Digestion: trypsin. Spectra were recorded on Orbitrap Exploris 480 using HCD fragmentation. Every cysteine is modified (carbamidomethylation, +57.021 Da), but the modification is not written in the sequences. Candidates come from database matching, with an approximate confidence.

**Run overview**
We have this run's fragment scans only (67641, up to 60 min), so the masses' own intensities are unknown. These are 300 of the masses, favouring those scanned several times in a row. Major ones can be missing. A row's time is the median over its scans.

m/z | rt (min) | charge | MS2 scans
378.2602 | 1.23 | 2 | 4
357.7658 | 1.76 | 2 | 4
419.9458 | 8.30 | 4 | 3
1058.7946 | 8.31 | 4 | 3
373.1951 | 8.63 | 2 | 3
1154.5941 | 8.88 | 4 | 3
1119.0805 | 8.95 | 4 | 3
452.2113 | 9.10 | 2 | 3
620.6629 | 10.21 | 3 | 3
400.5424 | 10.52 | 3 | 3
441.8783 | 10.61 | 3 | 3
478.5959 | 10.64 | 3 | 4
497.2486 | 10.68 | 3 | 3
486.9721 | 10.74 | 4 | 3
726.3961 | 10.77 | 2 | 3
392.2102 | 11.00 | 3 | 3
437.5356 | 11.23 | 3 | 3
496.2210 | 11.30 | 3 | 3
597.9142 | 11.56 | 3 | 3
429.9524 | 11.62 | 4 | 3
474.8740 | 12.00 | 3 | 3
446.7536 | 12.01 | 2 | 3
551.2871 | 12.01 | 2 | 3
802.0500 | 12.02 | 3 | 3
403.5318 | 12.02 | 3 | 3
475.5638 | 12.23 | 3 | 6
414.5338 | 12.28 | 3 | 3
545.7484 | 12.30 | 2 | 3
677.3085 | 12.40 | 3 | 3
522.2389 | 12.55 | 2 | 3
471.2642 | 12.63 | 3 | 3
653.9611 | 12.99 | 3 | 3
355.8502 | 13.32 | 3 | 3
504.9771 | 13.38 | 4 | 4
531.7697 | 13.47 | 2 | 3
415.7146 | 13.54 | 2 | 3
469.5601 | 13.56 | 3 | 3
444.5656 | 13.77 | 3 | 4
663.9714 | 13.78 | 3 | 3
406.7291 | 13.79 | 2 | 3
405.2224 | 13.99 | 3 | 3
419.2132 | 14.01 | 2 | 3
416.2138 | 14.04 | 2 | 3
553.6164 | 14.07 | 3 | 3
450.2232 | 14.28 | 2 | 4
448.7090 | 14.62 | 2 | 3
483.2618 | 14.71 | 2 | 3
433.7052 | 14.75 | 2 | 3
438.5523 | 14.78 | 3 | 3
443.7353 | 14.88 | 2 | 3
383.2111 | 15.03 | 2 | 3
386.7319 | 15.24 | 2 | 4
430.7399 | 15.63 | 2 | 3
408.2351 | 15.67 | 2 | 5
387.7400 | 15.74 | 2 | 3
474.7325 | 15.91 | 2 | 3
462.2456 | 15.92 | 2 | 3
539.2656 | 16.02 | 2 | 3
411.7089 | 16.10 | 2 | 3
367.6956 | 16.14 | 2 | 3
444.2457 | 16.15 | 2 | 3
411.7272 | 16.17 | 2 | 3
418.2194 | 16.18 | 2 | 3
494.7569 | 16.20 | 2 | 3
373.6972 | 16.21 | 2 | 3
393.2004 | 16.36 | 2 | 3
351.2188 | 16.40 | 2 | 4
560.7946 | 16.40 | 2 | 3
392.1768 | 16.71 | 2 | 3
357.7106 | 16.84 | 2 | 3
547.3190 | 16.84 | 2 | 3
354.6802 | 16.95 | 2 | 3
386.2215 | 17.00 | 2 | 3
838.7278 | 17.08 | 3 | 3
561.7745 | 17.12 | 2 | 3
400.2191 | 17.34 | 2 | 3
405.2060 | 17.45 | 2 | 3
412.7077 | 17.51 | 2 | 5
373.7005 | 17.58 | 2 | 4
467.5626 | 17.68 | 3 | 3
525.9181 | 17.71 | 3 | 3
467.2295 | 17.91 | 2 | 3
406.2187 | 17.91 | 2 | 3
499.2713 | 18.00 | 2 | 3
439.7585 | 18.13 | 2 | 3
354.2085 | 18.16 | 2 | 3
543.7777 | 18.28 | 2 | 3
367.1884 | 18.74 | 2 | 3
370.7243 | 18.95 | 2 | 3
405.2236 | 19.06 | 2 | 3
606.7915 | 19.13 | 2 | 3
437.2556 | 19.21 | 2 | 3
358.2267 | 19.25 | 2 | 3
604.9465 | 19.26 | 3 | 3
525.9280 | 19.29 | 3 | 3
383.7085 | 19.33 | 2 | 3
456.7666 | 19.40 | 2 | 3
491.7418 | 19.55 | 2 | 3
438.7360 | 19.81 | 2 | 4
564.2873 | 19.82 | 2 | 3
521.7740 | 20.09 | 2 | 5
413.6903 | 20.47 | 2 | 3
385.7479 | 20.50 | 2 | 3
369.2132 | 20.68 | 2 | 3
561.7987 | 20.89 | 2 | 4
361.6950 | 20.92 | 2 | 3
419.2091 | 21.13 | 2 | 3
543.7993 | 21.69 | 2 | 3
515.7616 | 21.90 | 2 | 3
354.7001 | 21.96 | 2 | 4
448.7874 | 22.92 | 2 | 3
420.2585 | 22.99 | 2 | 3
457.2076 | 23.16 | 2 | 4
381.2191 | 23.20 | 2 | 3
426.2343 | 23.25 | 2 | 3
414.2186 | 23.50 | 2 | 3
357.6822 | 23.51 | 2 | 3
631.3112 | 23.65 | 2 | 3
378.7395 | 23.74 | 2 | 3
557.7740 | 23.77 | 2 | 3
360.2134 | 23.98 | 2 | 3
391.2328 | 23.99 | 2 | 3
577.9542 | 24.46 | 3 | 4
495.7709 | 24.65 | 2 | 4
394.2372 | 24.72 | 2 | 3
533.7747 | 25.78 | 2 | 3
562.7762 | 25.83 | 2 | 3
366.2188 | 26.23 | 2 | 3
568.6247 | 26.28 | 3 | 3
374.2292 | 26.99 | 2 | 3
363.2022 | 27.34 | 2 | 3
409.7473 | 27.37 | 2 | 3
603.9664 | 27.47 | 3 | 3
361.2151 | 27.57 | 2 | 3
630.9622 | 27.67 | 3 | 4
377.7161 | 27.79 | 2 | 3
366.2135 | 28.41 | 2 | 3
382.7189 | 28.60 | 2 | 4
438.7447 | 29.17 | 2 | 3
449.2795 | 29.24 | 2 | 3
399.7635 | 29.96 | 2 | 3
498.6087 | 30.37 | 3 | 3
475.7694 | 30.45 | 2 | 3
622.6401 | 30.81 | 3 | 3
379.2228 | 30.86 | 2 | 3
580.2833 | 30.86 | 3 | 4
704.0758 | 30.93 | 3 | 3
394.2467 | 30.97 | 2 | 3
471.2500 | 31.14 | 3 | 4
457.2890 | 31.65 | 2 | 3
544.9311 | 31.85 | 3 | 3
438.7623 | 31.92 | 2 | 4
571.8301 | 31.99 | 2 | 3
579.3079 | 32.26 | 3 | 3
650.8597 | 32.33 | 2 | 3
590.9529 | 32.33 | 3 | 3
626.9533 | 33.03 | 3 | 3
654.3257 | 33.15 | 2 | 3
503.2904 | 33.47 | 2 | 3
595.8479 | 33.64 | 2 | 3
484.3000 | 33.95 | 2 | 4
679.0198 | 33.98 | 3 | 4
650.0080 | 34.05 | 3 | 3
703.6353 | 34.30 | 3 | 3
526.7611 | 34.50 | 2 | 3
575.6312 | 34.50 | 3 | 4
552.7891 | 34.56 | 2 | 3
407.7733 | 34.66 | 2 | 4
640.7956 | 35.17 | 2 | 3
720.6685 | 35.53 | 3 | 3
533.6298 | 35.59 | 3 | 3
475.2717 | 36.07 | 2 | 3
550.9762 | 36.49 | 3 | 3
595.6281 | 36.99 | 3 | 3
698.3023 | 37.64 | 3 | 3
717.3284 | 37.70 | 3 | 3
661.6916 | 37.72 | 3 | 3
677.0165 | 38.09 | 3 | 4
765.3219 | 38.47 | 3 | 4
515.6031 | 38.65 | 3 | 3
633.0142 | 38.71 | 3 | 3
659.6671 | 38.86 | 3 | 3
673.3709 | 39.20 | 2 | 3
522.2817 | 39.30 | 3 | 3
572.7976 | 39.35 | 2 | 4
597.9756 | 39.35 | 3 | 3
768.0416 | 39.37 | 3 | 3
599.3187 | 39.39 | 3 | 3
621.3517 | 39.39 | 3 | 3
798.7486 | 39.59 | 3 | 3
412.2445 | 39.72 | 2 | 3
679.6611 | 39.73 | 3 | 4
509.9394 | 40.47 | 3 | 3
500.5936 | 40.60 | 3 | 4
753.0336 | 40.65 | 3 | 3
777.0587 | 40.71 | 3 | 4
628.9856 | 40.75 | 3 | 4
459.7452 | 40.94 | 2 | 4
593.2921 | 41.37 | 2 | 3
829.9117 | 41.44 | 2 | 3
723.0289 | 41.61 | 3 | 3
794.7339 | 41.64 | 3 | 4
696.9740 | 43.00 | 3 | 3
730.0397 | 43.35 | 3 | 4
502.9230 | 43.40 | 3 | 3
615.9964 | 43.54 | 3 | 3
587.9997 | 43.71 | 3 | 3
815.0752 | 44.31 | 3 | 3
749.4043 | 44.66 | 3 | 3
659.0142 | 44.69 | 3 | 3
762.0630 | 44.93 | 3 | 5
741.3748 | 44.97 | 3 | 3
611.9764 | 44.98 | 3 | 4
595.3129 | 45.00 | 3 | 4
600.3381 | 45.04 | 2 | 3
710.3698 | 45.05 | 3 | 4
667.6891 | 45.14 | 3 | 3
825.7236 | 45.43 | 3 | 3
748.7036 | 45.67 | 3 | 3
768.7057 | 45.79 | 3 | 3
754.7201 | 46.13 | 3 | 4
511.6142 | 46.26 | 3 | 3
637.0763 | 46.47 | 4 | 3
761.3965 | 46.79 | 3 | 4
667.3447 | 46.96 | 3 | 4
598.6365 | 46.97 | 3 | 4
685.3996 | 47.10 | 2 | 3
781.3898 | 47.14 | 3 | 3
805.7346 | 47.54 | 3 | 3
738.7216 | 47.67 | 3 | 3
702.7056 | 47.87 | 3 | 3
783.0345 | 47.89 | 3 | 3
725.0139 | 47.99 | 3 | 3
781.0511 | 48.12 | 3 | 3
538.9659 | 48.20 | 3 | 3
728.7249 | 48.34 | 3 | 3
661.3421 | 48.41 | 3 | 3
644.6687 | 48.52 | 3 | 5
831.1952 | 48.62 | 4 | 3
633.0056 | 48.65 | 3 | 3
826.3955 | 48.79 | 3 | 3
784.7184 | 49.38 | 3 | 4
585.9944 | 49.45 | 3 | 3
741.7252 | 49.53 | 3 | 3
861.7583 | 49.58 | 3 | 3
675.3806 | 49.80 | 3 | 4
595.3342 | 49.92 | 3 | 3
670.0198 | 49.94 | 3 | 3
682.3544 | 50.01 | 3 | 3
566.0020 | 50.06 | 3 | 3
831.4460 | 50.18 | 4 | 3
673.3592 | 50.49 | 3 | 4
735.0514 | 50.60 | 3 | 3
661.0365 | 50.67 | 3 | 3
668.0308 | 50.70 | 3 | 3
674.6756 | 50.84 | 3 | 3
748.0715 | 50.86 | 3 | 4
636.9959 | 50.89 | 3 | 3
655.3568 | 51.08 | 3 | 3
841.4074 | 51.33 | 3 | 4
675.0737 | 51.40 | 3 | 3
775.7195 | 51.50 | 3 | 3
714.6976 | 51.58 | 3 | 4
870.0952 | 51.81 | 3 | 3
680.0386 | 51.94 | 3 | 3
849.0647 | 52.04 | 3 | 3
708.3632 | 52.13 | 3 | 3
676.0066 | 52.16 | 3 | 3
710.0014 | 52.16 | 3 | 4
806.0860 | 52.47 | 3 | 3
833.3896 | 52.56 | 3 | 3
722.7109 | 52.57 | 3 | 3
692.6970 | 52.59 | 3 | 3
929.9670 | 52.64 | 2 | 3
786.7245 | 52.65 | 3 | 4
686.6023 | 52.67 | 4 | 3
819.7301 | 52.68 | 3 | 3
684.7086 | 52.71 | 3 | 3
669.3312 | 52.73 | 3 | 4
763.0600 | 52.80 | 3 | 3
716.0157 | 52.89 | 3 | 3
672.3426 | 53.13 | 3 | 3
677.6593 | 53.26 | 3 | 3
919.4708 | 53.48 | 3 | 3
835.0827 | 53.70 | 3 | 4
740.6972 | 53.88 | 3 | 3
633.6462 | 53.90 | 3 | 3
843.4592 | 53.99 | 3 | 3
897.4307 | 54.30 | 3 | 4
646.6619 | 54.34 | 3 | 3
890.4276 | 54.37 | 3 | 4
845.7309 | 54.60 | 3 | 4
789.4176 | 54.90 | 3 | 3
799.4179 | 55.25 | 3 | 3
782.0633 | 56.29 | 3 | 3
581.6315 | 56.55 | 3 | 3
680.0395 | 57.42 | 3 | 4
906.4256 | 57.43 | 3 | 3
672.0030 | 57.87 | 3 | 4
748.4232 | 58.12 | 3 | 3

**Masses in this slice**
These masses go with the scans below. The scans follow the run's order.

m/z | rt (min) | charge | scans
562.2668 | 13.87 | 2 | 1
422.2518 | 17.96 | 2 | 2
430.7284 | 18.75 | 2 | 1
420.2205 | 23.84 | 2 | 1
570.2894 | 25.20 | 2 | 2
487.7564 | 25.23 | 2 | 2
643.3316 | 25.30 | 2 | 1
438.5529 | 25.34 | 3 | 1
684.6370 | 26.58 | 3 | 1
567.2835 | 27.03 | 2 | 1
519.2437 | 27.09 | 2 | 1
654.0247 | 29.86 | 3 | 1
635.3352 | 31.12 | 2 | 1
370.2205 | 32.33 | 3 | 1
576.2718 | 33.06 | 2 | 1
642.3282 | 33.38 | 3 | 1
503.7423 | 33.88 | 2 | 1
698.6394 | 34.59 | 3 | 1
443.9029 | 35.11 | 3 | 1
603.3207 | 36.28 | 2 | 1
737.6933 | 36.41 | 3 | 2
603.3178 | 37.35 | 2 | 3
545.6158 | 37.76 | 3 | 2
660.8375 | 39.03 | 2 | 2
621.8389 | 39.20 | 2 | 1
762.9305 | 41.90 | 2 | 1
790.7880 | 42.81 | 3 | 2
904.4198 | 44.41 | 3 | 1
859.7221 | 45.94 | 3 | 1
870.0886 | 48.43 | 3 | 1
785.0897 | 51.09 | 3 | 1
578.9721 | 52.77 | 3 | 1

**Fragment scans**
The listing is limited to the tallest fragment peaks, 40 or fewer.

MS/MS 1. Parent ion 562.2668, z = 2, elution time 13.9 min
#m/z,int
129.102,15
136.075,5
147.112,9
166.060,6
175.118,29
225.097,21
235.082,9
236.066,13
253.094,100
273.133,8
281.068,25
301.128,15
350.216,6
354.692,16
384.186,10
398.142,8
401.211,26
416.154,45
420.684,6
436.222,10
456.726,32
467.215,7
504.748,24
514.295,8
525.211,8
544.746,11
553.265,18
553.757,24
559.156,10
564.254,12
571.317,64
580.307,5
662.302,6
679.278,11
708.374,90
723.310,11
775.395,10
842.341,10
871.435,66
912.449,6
ID: DHYHGLPER (very strong, 99%)
Fragment ions:
m/z 175.118: y(1)+ +R
m/z 401.211: y(3)+ +PE
m/z 514.295: y(4)+ +L
m/z 571.317: y(5)+ +G
m/z 708.374: y(6)+ +H
m/z 354.692: y(6)++
m/z 871.435: y(7)+ +Y
m/z 436.222: y(7)++
m/z 504.748: y(8)++ +H
m/z 253.094: b(2)+ +DH
m/z 416.154: b(3)+ +Y
m/z 723.310: b(6)+ +HGL
m/z 384.186: y(3)-NH3+
m/z 235.082: b(2)-H2O+
m/z 398.142: b(3)-H2O+
m/z 225.097: a(2)+
m/z 553.757: prec-NH3++
m/z 273.133: int(HY-CO)
m/z 301.128: int(HY)
m/z 136.075: Imm-Y

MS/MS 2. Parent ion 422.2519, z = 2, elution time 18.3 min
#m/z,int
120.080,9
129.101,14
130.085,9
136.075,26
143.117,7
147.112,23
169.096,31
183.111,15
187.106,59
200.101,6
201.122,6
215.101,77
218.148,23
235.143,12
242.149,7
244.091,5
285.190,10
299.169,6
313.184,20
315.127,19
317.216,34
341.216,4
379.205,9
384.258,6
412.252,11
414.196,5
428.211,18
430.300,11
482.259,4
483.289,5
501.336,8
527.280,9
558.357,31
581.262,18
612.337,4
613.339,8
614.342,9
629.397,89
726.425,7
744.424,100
ID: VDAGAIVAK (very strong, 99%)
Fragment ions:
m/z 147.112: y(1)+ +K
m/z 218.148: y(2)+ +A
m/z 317.216: y(3)+ +V
m/z 430.300: y(4)+ +I
m/z 501.336: y(5)+ +A
m/z 558.357: y(6)+ +G
m/z 629.397: y(7)+ +A
m/z 744.424: y(8)+ +D
m/z 215.101: b(2)+ +VD
m/z 414.196: b(5)+ +AGA
m/z 527.280: b(6)+ +I
m/z 129.101: y(1)-H2O+
m/z 130.085: y(1)-NH3+
m/z 201.122: y(2)-NH3+
m/z 187.106: a(2)+
m/z 200.101: int(AGA)
m/z 242.149: int(GAI)
m/z 244.091: int(DAG)
m/z 313.184: int(AGAI)
m/z 315.127: int(DAGA)
m/z 341.216: int(GAIV)

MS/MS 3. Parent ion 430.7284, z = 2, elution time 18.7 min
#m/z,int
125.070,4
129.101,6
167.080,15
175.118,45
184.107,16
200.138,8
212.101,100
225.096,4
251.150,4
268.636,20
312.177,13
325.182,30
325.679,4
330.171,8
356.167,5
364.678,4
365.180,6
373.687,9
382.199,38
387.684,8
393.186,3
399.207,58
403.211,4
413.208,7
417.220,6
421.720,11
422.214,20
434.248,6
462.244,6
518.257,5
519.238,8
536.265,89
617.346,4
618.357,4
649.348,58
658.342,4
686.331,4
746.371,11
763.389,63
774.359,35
ID: PNLHSHR (weak, 55%); NPLHSHR (very weak, 20%); another sequence or form (very weak, 25%)
Fragment ions (best match):
m/z 175.118: y(1)+ +R
m/z 312.177: y(2)+ +H
m/z 399.207: y(3)+ +S
m/z 536.265: y(4)+ +H
m/z 268.636: y(4)++
m/z 649.348: y(5)+ +L
m/z 763.389: y(6)+ +N
m/z 382.199: y(6)++
m/z 212.101: b(2)+ +PN
m/z 325.182: b(3)+ +L
m/z 462.244: b(4)+ +H
m/z 686.331: b(6)+ +SH
m/z 518.257: y(4)-H2O+
m/z 519.238: y(4)-NH3+
m/z 746.371: y(6)-NH3+
m/z 373.687: y(6)-NH3++
m/z 184.107: a(2)+
m/z 434.248: a(4)+
m/z 658.342: a(6)+
m/z 421.720: prec-H2O++
m/z 422.214: prec-NH3++
m/z 225.096: int(HS)
m/z 251.150: int(LH)

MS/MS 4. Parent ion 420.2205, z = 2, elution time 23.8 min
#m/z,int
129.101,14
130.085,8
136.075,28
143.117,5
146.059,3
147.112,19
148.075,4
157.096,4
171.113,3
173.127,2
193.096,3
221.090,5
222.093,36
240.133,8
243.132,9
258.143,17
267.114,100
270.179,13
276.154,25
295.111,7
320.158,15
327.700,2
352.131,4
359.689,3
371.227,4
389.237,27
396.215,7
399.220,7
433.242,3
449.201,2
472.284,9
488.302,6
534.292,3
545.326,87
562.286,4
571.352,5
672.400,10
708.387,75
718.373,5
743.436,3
ID: MYGVLEK (very strong, 99%)
Fragment ions:
m/z 147.112: y(1)+ +K
m/z 276.154: y(2)+ +E
m/z 389.237: y(3)+ +L
m/z 488.302: y(4)+ +V
m/z 545.326: y(5)+ +G
m/z 708.387: y(6)+ +Y
m/z 295.111: b(2)+ +MY
m/z 352.131: b(3)+ +G
m/z 129.101: y(1)-H2O+
m/z 130.085: y(1)-NH3+
m/z 258.143: y(2)-H2O+
m/z 371.227: y(3)-H2O+
m/z 267.114: a(2)+
m/z 157.096: int(GV)
m/z 193.096: int(YG-CO)
m/z 221.090: int(YG)
m/z 243.132: int(LE)
m/z 270.179: int(GVL)
m/z 320.158: int(YGV)
m/z 399.220: int(GVLE)
m/z 433.242: int(YGVL)
m/z 136.075: Imm-Y

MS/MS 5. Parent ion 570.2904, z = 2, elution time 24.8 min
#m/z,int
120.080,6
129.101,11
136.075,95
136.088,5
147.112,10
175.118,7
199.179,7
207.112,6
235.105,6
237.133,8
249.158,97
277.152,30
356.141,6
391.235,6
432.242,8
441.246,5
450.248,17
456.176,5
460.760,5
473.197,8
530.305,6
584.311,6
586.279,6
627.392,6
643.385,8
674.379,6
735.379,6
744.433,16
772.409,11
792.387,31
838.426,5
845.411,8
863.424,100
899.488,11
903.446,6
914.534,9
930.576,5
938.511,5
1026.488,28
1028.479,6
ID: IYAGTNEIMK (very strong, 99%)
Fragment ions:
m/z 147.112: y(1)+ +K
m/z 391.235: y(3)+ +IM
m/z 792.387: y(7)+
m/z 863.424: y(8)+ +A
m/z 1026.488: y(9)+ +Y
m/z 277.152: b(2)+ +IY
m/z 129.101: y(1)-H2O+
m/z 249.158: a(2)+
m/z 207.112: int(YA-CO)
m/z 235.105: int(YA)
m/z 136.075: Imm-Y

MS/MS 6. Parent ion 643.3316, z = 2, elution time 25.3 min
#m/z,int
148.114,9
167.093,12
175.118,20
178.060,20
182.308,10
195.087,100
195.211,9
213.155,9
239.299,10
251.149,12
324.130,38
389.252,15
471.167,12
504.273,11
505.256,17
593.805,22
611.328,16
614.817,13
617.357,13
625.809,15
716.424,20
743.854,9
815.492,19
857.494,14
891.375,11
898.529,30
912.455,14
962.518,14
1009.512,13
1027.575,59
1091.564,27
ID: GHEM[Oxidation]VVIDTLR (very strong, 99%)
Fragment ions:
m/z 175.118: y(1)+ +R
m/z 389.252: y(3)+ +TL
m/z 504.273: y(4)+ +D
m/z 617.357: y(5)+ +I
m/z 716.424: y(6)+ +V
m/z 815.492: y(7)+ +V
m/z 962.518: y(8)+ +M[Oxidation]
m/z 1091.564: y(9)+ +E
m/z 614.817: y(10)++ +H
m/z 195.087: b(2)+ +GH
m/z 324.130: b(3)+ +E
m/z 471.167: b(4)+ +M[Oxidation]
m/z 898.529: y(8)-CH4SO+
m/z 1027.575: y(9)-CH4SO+
m/z 167.093: a(2)+
m/z 611.328: prec-CH4SO++

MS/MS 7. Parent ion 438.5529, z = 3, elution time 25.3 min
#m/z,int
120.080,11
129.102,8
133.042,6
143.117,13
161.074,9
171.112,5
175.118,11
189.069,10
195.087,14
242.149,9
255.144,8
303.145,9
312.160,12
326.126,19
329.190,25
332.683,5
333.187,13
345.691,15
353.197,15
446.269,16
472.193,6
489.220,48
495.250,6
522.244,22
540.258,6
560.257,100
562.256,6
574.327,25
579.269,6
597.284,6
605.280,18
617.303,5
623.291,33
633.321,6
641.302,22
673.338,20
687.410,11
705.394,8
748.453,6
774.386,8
ID: HGMLTTIACGPR (very strong, 99%)
Fragment ions:
m/z 175.118: y(1)+ +R
m/z 329.190: y(3)+ +GP
m/z 489.220: y(4)+ +C
m/z 560.257: y(5)+ +A
m/z 673.338: y(6)+ +I
m/z 774.386: y(7)+ +T
m/z 195.087: b(2)+ +HG
m/z 326.126: b(3)+ +M
m/z 540.258: b(5)+ +LT
m/z 641.302: b(6)+ +T
m/z 255.144: y(2)-NH3+
m/z 312.160: y(3)-NH3+
m/z 472.193: y(4)-NH3+
m/z 522.244: b(5)-H2O+
m/z 623.291: b(6)-H2O+
m/z 161.074: int(GM-CO)
m/z 189.069: int(GM)
m/z 133.042: Imm-C(cam)

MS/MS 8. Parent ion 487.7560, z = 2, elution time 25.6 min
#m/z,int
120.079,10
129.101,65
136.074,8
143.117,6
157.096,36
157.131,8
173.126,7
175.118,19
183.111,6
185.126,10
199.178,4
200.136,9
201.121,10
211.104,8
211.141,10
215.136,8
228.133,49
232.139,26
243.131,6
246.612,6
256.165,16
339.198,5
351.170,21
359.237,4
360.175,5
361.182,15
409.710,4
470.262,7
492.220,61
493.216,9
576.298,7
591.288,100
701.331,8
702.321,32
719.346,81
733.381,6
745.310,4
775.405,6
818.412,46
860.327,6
ID: GVVQVMEGR (very strong, 99%)
Fragment ions:
m/z 175.118: y(1)+ +R
m/z 232.139: y(2)+ +G
m/z 361.182: y(3)+ +E
m/z 492.220: y(4)+ +M
m/z 246.612: y(4)++
m/z 591.288: y(5)+ +V
m/z 719.346: y(6)+ +Q
m/z 360.175: y(6)++
m/z 818.412: y(7)+ +V
m/z 409.710: y(7)++
m/z 157.096: b(2)+ +GV
m/z 256.165: b(3)+ +V
m/z 701.331: y(6)-H2O+
m/z 702.321: y(6)-NH3+
m/z 351.170: y(6)-H2O++
m/z 129.101: a(2)+
m/z 200.136: int(VQ-CO)
m/z 228.133: int(VQ)

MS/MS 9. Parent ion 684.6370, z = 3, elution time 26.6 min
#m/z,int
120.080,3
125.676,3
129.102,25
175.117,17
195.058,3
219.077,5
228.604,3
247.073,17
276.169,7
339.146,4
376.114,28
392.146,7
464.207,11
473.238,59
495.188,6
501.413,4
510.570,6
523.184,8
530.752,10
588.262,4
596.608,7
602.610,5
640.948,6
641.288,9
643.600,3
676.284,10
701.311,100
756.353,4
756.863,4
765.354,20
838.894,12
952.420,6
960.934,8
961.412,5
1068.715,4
ID: MDEFKPEDDLRPDSSDR (very strong, 99%)
Fragment ions:
m/z 175.117: y(1)+ +R
m/z 464.207: y(4)+ +SSD
m/z 676.284: y(6)+ +PD
m/z 473.238: y(8)++ +LR
m/z 530.752: y(9)++ +D
m/z 588.262: y(10)++ +D
m/z 701.311: y(12)++ +PE
m/z 765.354: y(13)++ +K
m/z 838.894: y(14)++ +F
m/z 602.610: y(15)+++ +E
m/z 960.934: y(16)++ +D
m/z 640.948: y(16)+++
m/z 247.073: b(2)+ +MD
m/z 376.114: b(3)+ +E
m/z 523.184: b(4)+ +F
m/z 756.353: y(13)-H2O++
m/z 952.420: y(16)-NH3++
m/z 219.077: a(2)+
m/z 495.188: a(4)+
m/z 276.169: int(FK)
m/z 120.080: Imm-F
m/z 641.288: y(16)+++ iso1

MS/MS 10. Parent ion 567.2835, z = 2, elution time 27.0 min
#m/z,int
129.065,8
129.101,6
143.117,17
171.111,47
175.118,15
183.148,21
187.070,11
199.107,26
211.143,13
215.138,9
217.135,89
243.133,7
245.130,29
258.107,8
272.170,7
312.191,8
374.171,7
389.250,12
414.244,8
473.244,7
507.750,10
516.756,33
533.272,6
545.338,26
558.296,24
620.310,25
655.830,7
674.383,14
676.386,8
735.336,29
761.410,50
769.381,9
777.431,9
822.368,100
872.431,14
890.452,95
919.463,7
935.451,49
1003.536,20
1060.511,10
ID: TPLSDFSNPR (very strong, 99%)
Fragment ions:
m/z 175.118: y(1)+ +R
m/z 272.170: y(2)+ +P
m/z 473.244: y(4)+ +SN
m/z 620.310: y(5)+ +F
m/z 735.336: y(6)+ +D
m/z 822.368: y(7)+ +S
m/z 935.451: y(8)+ +L
m/z 516.756: y(9)++ +P
m/z 199.107: b(2)+ +TP
m/z 312.191: b(3)+ +L
m/z 507.750: y(9)-H2O++
m/z 171.111: a(2)+

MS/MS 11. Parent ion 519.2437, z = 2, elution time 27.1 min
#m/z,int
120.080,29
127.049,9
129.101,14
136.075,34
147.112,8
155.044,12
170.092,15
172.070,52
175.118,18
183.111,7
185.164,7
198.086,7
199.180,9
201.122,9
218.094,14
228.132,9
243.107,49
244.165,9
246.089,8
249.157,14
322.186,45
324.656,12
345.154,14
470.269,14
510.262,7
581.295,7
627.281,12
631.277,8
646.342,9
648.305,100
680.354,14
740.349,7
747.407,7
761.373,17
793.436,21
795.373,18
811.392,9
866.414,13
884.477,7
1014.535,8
ID: GNAFPNDFR (very strong, 99%)
Fragment ions:
m/z 175.118: y(1)+ +R
m/z 322.186: y(2)+ +F
m/z 648.305: y(5)+ +PND
m/z 324.656: y(5)++
m/z 795.373: y(6)+ +F
m/z 866.414: y(7)+ +A
m/z 172.070: b(2)+ +GN
m/z 243.107: b(3)+ +A
m/z 631.277: y(5)-NH3+
m/z 155.044: b(2)-NH3+
m/z 120.080: Imm-F

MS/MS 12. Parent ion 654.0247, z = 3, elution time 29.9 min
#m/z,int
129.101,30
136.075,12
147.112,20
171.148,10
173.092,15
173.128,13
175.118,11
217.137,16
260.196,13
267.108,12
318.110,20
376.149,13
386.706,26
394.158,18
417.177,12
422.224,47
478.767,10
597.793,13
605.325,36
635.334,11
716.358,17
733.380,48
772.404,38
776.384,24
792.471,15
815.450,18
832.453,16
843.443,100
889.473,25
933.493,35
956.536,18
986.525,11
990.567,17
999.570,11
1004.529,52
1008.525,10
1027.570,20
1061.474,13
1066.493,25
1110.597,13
ID: IAVLNYQMALLES[Dehydrated]DAAKK (very weak, 10%); IAVLNYQMALLE[Dehydrated]SDAAKK (very weak, 10%); IAVLNYQMALLESD[Dehydrated]AAKK (very weak, 10%); another sequence or form (moderate, 70%)
Fragment ions (best match):
m/z 147.112: y(1)+ +K
m/z 843.443: y(8)+
m/z 422.224: y(8)++
m/z 956.536: y(9)+ +L
m/z 478.767: y(9)++
m/z 1027.570: y(10)+ +A
m/z 933.493: b(8)+
m/z 1004.529: b(9)+ +A
m/z 129.101: y(1)-H2O+
m/z 635.334: y(12)-NH3++
m/z 716.358: y(13)-H2O++
m/z 986.525: b(9)-H2O+
m/z 136.075: Imm-Y

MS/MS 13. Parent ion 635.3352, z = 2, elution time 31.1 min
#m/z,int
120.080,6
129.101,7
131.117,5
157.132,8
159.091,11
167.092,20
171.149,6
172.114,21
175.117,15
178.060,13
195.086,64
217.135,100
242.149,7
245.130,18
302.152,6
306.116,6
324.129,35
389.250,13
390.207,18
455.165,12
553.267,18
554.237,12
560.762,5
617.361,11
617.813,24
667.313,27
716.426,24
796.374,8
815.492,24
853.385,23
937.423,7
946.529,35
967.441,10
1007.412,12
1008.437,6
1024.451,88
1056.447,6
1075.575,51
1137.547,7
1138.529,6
Compared with scan 6, this peptide measures about 15.99 Da lighter. Shared peaks include scan 6's b(2)+, b(3)+, y(1)+, y(3)+, y(5)+, y(6)+ and y(7)+. Shifted by that mass: that scan's b(4)+ to 455.165, y(8)+ to 946.529, y(9)+ to 1075.575.
ID: GHEMVVIDTLR (very strong, 99%)
Fragment ions:
m/z 175.117: y(1)+ +R
m/z 389.250: y(3)+ +TL
m/z 617.361: y(5)+ +ID
m/z 716.426: y(6)+ +V
m/z 815.492: y(7)+ +V
m/z 946.529: y(8)+ +M
m/z 1075.575: y(9)+ +E
m/z 195.086: b(2)+ +GH
m/z 324.129: b(3)+ +E
m/z 455.165: b(4)+ +M
m/z 554.237: b(5)+ +V
m/z 306.116: b(3)-H2O+
m/z 167.092: a(2)+
Probable second peptide in the scan: MIGNWNYGTGR, 2+, precursor 634.80. Ions: b(2)+ 245.130, b(3)+ 302.152, y(4)+ 390.207, y(5)+ 553.267, y(6)+ 667.313, y(7)+ 853.385, y(9)+ 1024.451

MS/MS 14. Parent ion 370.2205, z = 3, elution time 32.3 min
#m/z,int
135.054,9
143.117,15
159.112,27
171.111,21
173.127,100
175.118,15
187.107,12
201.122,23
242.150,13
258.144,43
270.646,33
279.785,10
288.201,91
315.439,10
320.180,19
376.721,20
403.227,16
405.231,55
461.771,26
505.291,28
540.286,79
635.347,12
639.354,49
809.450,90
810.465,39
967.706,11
ID: VSLGLVHDLR (very strong, 99%)
Fragment ions:
m/z 175.118: y(1)+ +R
m/z 288.201: y(2)+ +L
m/z 403.227: y(3)+ +D
m/z 540.286: y(4)+ +H
m/z 270.646: y(4)++
m/z 639.354: y(5)+ +V
m/z 320.180: y(5)++
m/z 376.721: y(6)++ +L
m/z 809.450: y(7)+ +G
m/z 405.231: y(7)++
m/z 461.771: y(8)++ +L
m/z 505.291: y(9)++ +S
m/z 187.107: b(2)+ +VS
m/z 159.112: a(2)+
m/z 143.117: int(LG-CO)
m/z 171.111: int(LG)
m/z 173.127: int(SL-CO)
m/z 201.122: int(SL)
m/z 258.144: int(SLG)

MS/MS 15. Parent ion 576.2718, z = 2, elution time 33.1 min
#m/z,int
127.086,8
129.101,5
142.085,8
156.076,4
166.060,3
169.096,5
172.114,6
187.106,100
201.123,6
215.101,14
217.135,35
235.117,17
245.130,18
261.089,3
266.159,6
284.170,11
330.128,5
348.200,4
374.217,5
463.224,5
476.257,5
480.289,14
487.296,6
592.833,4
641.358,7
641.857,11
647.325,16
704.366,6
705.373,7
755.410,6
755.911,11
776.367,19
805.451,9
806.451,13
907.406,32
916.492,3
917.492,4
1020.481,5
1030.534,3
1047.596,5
ID: MLMECLAAGR (very strong, 99%)
Fragment ions:
m/z 487.296: y(5)+
m/z 647.325: y(6)+ +C
m/z 776.367: y(7)+ +E
m/z 907.406: y(8)+ +M
m/z 1020.481: y(9)+ +L
m/z 245.130: b(2)+ +ML
m/z 217.135: a(2)+

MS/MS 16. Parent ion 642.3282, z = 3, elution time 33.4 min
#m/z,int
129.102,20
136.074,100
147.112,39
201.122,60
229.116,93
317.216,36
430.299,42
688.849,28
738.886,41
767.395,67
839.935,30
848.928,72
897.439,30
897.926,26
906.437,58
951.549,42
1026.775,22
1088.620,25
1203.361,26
ID: IDYGTSEAHTTYGVIGIK (very strong, 99%)
Fragment ions:
m/z 147.112: y(1)+ +K
m/z 317.216: y(3)+ +GI
m/z 430.299: y(4)+ +I
m/z 951.549: y(9)+
m/z 738.886: y(14)++
m/z 767.395: y(15)++ +G
m/z 848.928: y(16)++ +Y
m/z 906.437: y(17)++ +D
m/z 229.116: b(2)+ +ID
m/z 129.102: y(1)-H2O+
m/z 897.439: y(17)-H2O++
m/z 897.926: y(17)-NH3++
m/z 201.122: a(2)+
m/z 136.074: Imm-Y

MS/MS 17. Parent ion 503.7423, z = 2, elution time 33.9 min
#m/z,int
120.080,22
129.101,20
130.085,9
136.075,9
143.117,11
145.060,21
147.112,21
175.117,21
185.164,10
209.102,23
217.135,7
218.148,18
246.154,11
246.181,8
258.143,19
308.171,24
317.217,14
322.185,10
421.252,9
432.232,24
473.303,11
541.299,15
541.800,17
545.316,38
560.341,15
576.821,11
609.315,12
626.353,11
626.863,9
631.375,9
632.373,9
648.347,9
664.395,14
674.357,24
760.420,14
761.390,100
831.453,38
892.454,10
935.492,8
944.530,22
ID: GGMSELWAR (very strong, 99%)
Fragment ions:
m/z 175.117: y(1)+ +R
m/z 246.154: y(2)+ +A
m/z 432.232: y(3)+ +W
m/z 545.316: y(4)+ +L
m/z 674.357: y(5)+ +E
m/z 761.390: y(6)+ +S

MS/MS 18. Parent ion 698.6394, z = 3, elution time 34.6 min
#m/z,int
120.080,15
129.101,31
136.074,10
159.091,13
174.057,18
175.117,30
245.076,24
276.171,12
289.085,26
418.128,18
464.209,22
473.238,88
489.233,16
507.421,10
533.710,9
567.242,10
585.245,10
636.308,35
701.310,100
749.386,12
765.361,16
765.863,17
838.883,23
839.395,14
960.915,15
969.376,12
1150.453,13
Relative to scan 9, this peptide measures about 42.01 Da heavier. Shared peaks include that scan's y(1)+, y(4)+, y(8)++, y(12)++, y(13)++, y(14)++ and y(16)++. Moved by the same mass: scan 9's b(2)+ to 289.085, b(3)+ to 418.128.
ID: [Acetyl]-MDEFKPEDDLRPDSSDR (very strong, 99%)
Fragment ions:
m/z 175.117: y(1)+ +R
m/z 464.209: y(4)+ +SSD
m/z 473.238: y(8)++
m/z 701.310: y(12)++
m/z 765.361: y(13)++ +K
m/z 838.883: y(14)++ +F
m/z 960.915: y(16)++ +DE
m/z 174.057: b(1)+ +[Acetyl]-M
m/z 289.085: b(2)+ +D
m/z 418.128: b(3)+ +E
m/z 245.076: int(DE)
m/z 120.080: Imm-F
m/z 765.863: y(13)++ iso1

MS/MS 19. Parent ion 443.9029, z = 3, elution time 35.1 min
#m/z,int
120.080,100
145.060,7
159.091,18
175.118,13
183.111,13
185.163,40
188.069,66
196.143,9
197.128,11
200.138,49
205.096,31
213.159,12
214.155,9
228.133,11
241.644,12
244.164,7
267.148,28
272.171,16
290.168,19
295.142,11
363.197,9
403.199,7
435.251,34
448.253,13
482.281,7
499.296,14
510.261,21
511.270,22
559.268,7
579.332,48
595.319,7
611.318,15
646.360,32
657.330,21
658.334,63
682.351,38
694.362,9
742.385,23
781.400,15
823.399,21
ID: VIFFEDPHVAR (very strong, 99%)
Fragment ions:
m/z 175.118: y(1)+ +R
m/z 482.281: y(4)+ +HVA
m/z 241.644: y(4)++
m/z 579.332: y(5)+ +P
m/z 290.168: y(5)++
m/z 694.362: y(6)+ +D
m/z 823.399: y(7)+ +E
m/z 559.268: y(9)++ +FF
m/z 213.159: b(2)+ +VI
m/z 403.199: y(7)-H2O++
m/z 185.163: a(2)+
m/z 120.080: Imm-F

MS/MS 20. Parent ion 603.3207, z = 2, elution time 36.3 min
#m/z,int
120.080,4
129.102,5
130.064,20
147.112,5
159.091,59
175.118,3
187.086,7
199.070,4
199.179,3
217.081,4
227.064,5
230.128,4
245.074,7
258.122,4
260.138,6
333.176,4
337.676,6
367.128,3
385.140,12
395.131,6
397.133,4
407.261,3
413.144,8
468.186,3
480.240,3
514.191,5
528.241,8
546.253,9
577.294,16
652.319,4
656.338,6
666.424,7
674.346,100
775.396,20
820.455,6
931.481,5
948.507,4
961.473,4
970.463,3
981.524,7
ID: WAQGGAEVLFK (strong, 90%)
Fragment ions:
m/z 147.112: y(1)+ +K
m/z 407.261: y(3)+ +LF
m/z 820.455: y(8)+
m/z 948.507: y(9)+ +Q
m/z 258.122: b(2)+ +WA
m/z 129.102: y(1)-H2O+
m/z 931.481: y(9)-NH3+
m/z 230.128: a(2)+
m/z 120.080: Imm-F
m/z 159.091: Imm-W

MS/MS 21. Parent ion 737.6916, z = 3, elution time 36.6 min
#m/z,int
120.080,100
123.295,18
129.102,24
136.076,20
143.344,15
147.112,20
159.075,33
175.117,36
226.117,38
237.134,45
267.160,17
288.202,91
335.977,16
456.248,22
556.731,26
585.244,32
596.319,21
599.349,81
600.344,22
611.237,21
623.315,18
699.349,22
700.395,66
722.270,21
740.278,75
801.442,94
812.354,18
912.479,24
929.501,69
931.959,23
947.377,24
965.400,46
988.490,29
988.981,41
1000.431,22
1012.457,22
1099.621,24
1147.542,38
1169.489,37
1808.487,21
ID: ETHQDEPQFGLQTTPVDLR (very strong, 99%)
Fragment ions:
m/z 175.117: y(1)+ +R
m/z 288.202: y(2)+ +L
m/z 599.349: y(5)+ +PVD
m/z 700.395: y(6)+ +T
m/z 801.442: y(7)+ +T
m/z 929.501: y(8)+ +Q
m/z 1099.621: y(10)+ +GL
m/z 611.237: b(5)+
m/z 740.278: b(6)+ +E
m/z 965.400: b(8)+ +PQ
m/z 556.731: b(9)++ +F
m/z 1169.489: b(10)+ +G
m/z 585.244: b(10)++
m/z 912.479: y(8)-NH3+
m/z 456.248: y(8)-H2O++
m/z 722.270: b(6)-H2O+
m/z 947.377: b(8)-H2O+
m/z 226.117: int(PQ)
m/z 120.080: Imm-F

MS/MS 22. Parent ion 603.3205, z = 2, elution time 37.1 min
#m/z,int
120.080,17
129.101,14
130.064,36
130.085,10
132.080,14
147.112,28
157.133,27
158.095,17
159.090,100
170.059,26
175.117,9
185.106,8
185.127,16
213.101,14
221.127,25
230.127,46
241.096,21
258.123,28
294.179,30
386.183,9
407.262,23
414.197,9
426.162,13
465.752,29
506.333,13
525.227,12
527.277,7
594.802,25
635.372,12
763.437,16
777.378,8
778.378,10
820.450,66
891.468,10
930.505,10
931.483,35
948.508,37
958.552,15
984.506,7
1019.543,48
The same precursor as scan 20. The peaks in common include scan 20's b(2)+, y(1)+, y(3)+, y(8)+ and y(9)+.
ID: WAQGGAEVLFK (very strong, 99%)
Fragment ions:
m/z 147.112: y(1)+ +K
m/z 294.179: y(2)+ +F
m/z 407.262: y(3)+ +L
m/z 506.333: y(4)+ +V
m/z 635.372: y(5)+ +E
m/z 763.437: y(7)+ +GA
m/z 820.450: y(8)+ +G
m/z 948.508: y(9)+ +Q
m/z 1019.543: y(10)+ +A
m/z 258.123: b(2)+ +WA
m/z 386.183: b(3)+ +Q
m/z 129.101: y(1)-H2O+
m/z 130.085: y(1)-NH3+
m/z 930.505: y(9)-H2O+
m/z 931.483: y(9)-NH3+
m/z 465.752: y(9)-H2O++
m/z 230.127: a(2)+
m/z 594.802: prec-NH3++
m/z 120.080: Imm-F
m/z 159.090: Imm-W

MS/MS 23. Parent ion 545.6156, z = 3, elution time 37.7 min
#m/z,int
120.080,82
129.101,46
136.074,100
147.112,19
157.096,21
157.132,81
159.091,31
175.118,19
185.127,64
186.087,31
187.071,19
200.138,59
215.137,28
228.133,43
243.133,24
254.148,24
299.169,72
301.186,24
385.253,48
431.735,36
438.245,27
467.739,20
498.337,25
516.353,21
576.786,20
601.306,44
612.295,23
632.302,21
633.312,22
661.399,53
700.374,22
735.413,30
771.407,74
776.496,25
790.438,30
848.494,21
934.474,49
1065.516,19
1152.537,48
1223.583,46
ID: LANIASMYAVYHGPK (very strong, 99%)
Fragment ions:
m/z 147.112: y(1)+ +K
m/z 301.186: y(3)+ +GP
m/z 438.245: y(4)+ +H
m/z 601.306: y(5)+ +Y
m/z 700.374: y(6)+ +V
m/z 771.407: y(7)+ +A
m/z 934.474: y(8)+ +Y
m/z 467.739: y(8)++
m/z 1065.516: y(9)+ +M
m/z 1152.537: y(10)+ +S
m/z 1223.583: y(11)+ +A
m/z 612.295: y(11)++
m/z 185.127: b(2)+ +LA
m/z 299.169: b(3)+ +N
m/z 129.101: y(1)-H2O+
m/z 157.132: a(2)+
m/z 186.087: int(AN)
m/z 200.138: int(NI-CO)
m/z 228.133: int(NI)
m/z 136.074: Imm-Y

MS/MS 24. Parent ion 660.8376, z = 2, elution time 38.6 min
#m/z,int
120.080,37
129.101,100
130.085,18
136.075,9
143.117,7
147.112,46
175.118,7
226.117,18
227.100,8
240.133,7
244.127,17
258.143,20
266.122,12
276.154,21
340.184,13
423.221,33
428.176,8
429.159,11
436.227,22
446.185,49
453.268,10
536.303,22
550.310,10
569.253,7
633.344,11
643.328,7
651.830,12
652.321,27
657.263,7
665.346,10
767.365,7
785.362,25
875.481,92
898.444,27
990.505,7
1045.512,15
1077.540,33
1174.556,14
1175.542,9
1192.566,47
ID: KN[Deamidated]SDPLEIFEK (very strong, 99%)
Fragment ions:
m/z 147.112: y(1)+ +K
m/z 276.154: y(2)+ +E
m/z 423.221: y(3)+ +F
m/z 536.303: y(4)+ +I
m/z 665.346: y(5)+ +E
m/z 875.481: y(7)+ +PL
m/z 990.505: y(8)+ +D
m/z 1077.540: y(9)+ +S
m/z 1192.566: y(10)+ +N[Deamidated]
m/z 244.127: b(2)+ +KN[Deamidated]
m/z 446.185: b(4)+ +SD
m/z 785.362: b(7)+ +PLE
m/z 898.444: b(8)+ +I
m/z 1045.512: b(9)+ +F
m/z 1174.556: b(10)+ +E
m/z 129.101: y(1)-H2O+
m/z 130.085: y(1)-NH3+
m/z 258.143: y(2)-H2O+
m/z 1175.542: y(10)-NH3+
m/z 226.117: b(2)-H2O+
m/z 227.100: b(2)-NH3+
m/z 428.176: b(4)-H2O+
m/z 429.159: b(4)-NH3+
m/z 651.830: prec-H2O++
m/z 652.321: prec-NH3++
m/z 340.184: int(PLE)
m/z 453.268: int(PLEI)
m/z 120.080: Imm-F

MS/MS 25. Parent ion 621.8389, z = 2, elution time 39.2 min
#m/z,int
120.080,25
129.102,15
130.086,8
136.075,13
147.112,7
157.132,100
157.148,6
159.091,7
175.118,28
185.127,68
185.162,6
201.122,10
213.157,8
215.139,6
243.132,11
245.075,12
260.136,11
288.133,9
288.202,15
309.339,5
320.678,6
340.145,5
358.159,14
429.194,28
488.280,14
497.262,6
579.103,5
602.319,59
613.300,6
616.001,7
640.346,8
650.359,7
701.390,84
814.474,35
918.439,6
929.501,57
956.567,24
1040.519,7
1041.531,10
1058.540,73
ID: ALEDIVNAEIR (very strong, 99%)
Fragment ions:
m/z 175.118: y(1)+ +R
m/z 288.202: y(2)+ +I
m/z 488.280: y(4)+ +AE
m/z 602.319: y(5)+ +N
m/z 701.390: y(6)+ +V
m/z 814.474: y(7)+ +I
m/z 929.501: y(8)+ +D
m/z 1058.540: y(9)+ +E
m/z 185.127: b(2)+ +AL
m/z 429.194: b(4)+ +ED
m/z 1040.519: y(9)-H2O+
m/z 157.132: a(2)+
m/z 185.162: int(IV-CO)
m/z 213.157: int(IV)
m/z 215.139: int(LE-CO)
m/z 243.132: int(LE)
m/z 245.075: int(ED)
m/z 340.145: int(LED-H2O)
m/z 358.159: int(LED)

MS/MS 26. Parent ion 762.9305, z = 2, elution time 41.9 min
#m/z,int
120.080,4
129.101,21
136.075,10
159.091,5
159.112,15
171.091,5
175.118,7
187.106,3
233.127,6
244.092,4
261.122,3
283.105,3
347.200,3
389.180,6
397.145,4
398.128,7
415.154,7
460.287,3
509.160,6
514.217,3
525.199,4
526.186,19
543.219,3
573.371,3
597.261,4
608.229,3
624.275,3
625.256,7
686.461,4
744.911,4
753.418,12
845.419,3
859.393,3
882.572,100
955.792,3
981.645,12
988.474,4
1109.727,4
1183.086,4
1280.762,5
ID: QDGNQVPVLILTAR picked at isotope +1 (very strong, 99%)
Fragment ions:
m/z 175.118: y(1)+ +R
m/z 347.200: y(3)+ +TA
m/z 460.287: y(4)+ +L
m/z 573.371: y(5)+ +I
m/z 686.461: y(6)+ +L
m/z 882.572: y(8)+ +PV
m/z 981.645: y(9)+ +V
m/z 1280.762: y(12)+ +GNQ
m/z 244.092: b(2)+ +QD
m/z 415.154: b(4)+ +GN
m/z 543.219: b(5)+ +Q
m/z 283.105: b(3)-H2O+
m/z 397.145: b(4)-H2O+
m/z 398.128: b(4)-NH3+
m/z 525.199: b(5)-H2O+
m/z 526.186: b(5)-NH3+
m/z 624.275: b(6)-H2O+
m/z 625.256: b(6)-NH3+
m/z 753.418: prec-H2O++

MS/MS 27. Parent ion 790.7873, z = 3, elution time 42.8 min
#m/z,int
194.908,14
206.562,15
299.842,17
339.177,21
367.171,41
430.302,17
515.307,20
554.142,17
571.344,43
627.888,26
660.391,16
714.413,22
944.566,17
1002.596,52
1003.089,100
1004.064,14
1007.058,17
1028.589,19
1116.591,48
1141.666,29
ID: no reliable match

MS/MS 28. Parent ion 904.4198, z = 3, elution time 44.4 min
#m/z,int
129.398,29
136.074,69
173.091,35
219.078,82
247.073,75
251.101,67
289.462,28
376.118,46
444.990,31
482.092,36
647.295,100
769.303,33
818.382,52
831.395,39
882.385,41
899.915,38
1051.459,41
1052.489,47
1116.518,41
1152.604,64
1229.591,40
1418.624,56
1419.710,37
ID: DMEFVQYHPTGLPGSGILM[Oxidation]TEGCR (strong, 90%)
Fragment ions:
m/z 769.303: y(6)+
m/z 882.385: y(7)+ +L
m/z 1052.489: y(9)+ +GI
m/z 647.295: y(12)++ +PGS
m/z 831.395: y(16)++
m/z 899.915: y(17)++ +H
m/z 247.073: b(2)+ +DM
m/z 376.118: b(3)+ +E
m/z 1418.624: b(12)+
m/z 818.382: y(7)-CH4SO+
m/z 1229.591: y(12)-CH4SO+
m/z 219.078: a(2)+
m/z 136.074: Imm-Y

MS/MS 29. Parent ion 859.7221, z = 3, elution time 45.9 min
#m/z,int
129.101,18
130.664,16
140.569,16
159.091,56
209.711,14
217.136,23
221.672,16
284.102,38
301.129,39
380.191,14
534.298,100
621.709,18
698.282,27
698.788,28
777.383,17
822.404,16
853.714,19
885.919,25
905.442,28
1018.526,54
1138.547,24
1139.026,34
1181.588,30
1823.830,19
ID: WNMGWMHDSLHYIQQDPVYR picked at isotope +1 (strong, 90%)
Fragment ions:
m/z 534.298: y(4)+
m/z 777.383: y(6)+ +QD
m/z 905.442: y(7)+ +Q
m/z 1018.526: y(8)+ +I
m/z 1181.588: y(9)+ +Y
m/z 885.919: y(14)++
m/z 301.129: b(2)+ +WN
m/z 698.282: b(11)++
m/z 380.191: y(6)-H2O++
m/z 284.102: b(2)-NH3+
m/z 853.714: prec-NH3+++
m/z 159.091: Imm-W
m/z 698.788: b(11)++ iso1

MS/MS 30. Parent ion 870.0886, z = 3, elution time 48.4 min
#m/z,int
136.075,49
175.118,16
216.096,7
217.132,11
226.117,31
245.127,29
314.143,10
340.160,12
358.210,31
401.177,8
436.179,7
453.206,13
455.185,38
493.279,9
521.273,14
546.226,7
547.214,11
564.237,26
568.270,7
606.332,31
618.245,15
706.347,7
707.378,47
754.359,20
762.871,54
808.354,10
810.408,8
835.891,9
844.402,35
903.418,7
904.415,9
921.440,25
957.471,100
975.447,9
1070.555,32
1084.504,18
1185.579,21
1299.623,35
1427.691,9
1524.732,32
ID: YSQGQPFIYPQNDLSYTGNFLR (very strong, 99%)
Fragment ions:
m/z 175.118: y(1)+ +R
m/z 606.332: y(5)+
m/z 707.378: y(6)+ +T
m/z 957.471: y(8)+ +SY
m/z 1070.555: y(9)+ +L
m/z 1185.579: y(10)+ +D
m/z 1299.623: y(11)+ +N
m/z 1427.691: y(12)+ +Q
m/z 1524.732: y(13)+ +P
m/z 762.871: y(13)++
m/z 844.402: y(14)++ +Y
m/z 436.179: b(4)+
m/z 564.237: b(5)+ +Q
m/z 808.354: b(7)+ +PF
m/z 921.440: b(8)+ +I
m/z 1084.504: b(9)+ +Y
m/z 754.359: y(13)-NH3++
m/z 835.891: y(14)-NH3++
m/z 546.226: b(5)-H2O+
m/z 547.214: b(5)-NH3+
m/z 904.415: b(8)-NH3+
m/z 216.096: int(SQ)
m/z 217.132: int(PF-CO)
m/z 226.117: int(QP)
m/z 245.127: int(PF)
m/z 314.143: int(QGQ)
m/z 340.160: int(PQN)
m/z 358.210: int(PFI)
m/z 401.177: int(SQGQ)
m/z 455.185: int(PQND)
m/z 521.273: int(PFIY)
m/z 568.270: int(PQNDL)
m/z 136.075: Imm-Y

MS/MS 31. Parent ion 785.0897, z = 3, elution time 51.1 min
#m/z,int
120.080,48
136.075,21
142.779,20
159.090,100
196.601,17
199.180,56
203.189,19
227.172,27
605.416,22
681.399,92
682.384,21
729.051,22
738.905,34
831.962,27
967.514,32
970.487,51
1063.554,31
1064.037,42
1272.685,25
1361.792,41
ID: LIWGGYWDPLLAHDKEGILR picked at isotope +1 (strong, 90%)
Fragment ions:
m/z 967.514: y(8)+
m/z 1361.792: y(12)+
m/z 681.399: y(12)++
m/z 738.905: y(13)++ +D
m/z 831.962: y(14)++ +W
m/z 970.487: y(17)++ +GGY
m/z 1063.554: y(18)++ +W
m/z 227.172: b(2)+ +LI
m/z 199.180: a(2)+
m/z 136.075: Imm-Y
m/z 159.090: Imm-W

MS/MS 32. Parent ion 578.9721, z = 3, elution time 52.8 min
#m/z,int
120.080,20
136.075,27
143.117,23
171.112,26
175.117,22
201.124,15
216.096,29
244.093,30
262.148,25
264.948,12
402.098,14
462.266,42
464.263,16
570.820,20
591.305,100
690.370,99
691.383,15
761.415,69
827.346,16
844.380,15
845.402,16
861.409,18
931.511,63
ID: NEIGNYLGLAVETVSR (very strong, 99%)
Fragment ions:
m/z 175.117: y(1)+ +R
m/z 262.148: y(2)+ +S
m/z 462.266: y(4)+ +TV
m/z 591.305: y(5)+ +E
m/z 690.370: y(6)+ +V
m/z 761.415: y(7)+ +A
m/z 931.511: y(9)+ +GL
m/z 244.093: b(2)+ +NE
m/z 861.409: b(8)+
m/z 844.380: b(8)-NH3+
m/z 216.096: a(2)+
m/z 143.117: int(IG-CO)
m/z 171.112: int(IG)
m/z 136.075: Imm-Y

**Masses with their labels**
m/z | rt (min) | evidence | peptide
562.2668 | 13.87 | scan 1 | DHYHGLPER
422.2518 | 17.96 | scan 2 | VDAGAIVAK
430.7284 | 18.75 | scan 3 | PNLHSHR (uncertain)
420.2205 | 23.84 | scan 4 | MYGVLEK
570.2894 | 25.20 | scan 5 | IYAGTNEIMK
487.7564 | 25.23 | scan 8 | GVVQVMEGR
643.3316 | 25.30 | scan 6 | GHEM[Oxidation]VVIDTLR
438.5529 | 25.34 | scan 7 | HGMLTTIACGPR
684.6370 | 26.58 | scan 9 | MDEFKPEDDLRPDSSDR
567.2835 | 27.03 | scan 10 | TPLSDFSNPR
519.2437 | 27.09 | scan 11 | GNAFPNDFR
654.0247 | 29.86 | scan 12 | IAVLNYQMALLES[Dehydrated]DAAKK (only a guess)
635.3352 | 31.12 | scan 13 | GHEMVVIDTLR
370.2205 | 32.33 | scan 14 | VSLGLVHDLR
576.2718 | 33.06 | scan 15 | MLMECLAAGR
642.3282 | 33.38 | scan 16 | IDYGTSEAHTTYGVIGIK
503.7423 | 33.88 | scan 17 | GGMSELWAR
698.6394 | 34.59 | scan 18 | [Acetyl]-MDEFKPEDDLRPDSSDR
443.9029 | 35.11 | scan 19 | VIFFEDPHVAR
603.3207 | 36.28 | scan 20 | WAQGGAEVLFK
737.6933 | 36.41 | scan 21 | ETHQDEPQFGLQTTPVDLR
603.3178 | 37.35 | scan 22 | WAQGGAEVLFK
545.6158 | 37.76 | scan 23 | LANIASMYAVYHGPK
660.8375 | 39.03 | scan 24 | KN[Deamidated]SDPLEIFEK
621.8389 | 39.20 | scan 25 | ALEDIVNAEIR
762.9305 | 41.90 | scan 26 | QDGNQVPVLILTAR picked at isotope +1
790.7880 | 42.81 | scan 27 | unlabelled
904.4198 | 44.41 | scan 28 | DMEFVQYHPTGLPGSGILM[Oxidation]TEGCR
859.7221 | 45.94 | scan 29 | WNMGWMHDSLHYIQQDPVYR picked at isotope +1
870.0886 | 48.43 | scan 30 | YSQGQPFIYPQNDLSYTGNFLR
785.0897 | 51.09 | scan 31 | LIWGGYWDPLLAHDKEGILR picked at isotope +1
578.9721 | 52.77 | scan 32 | NEIGNYLGLAVETVSR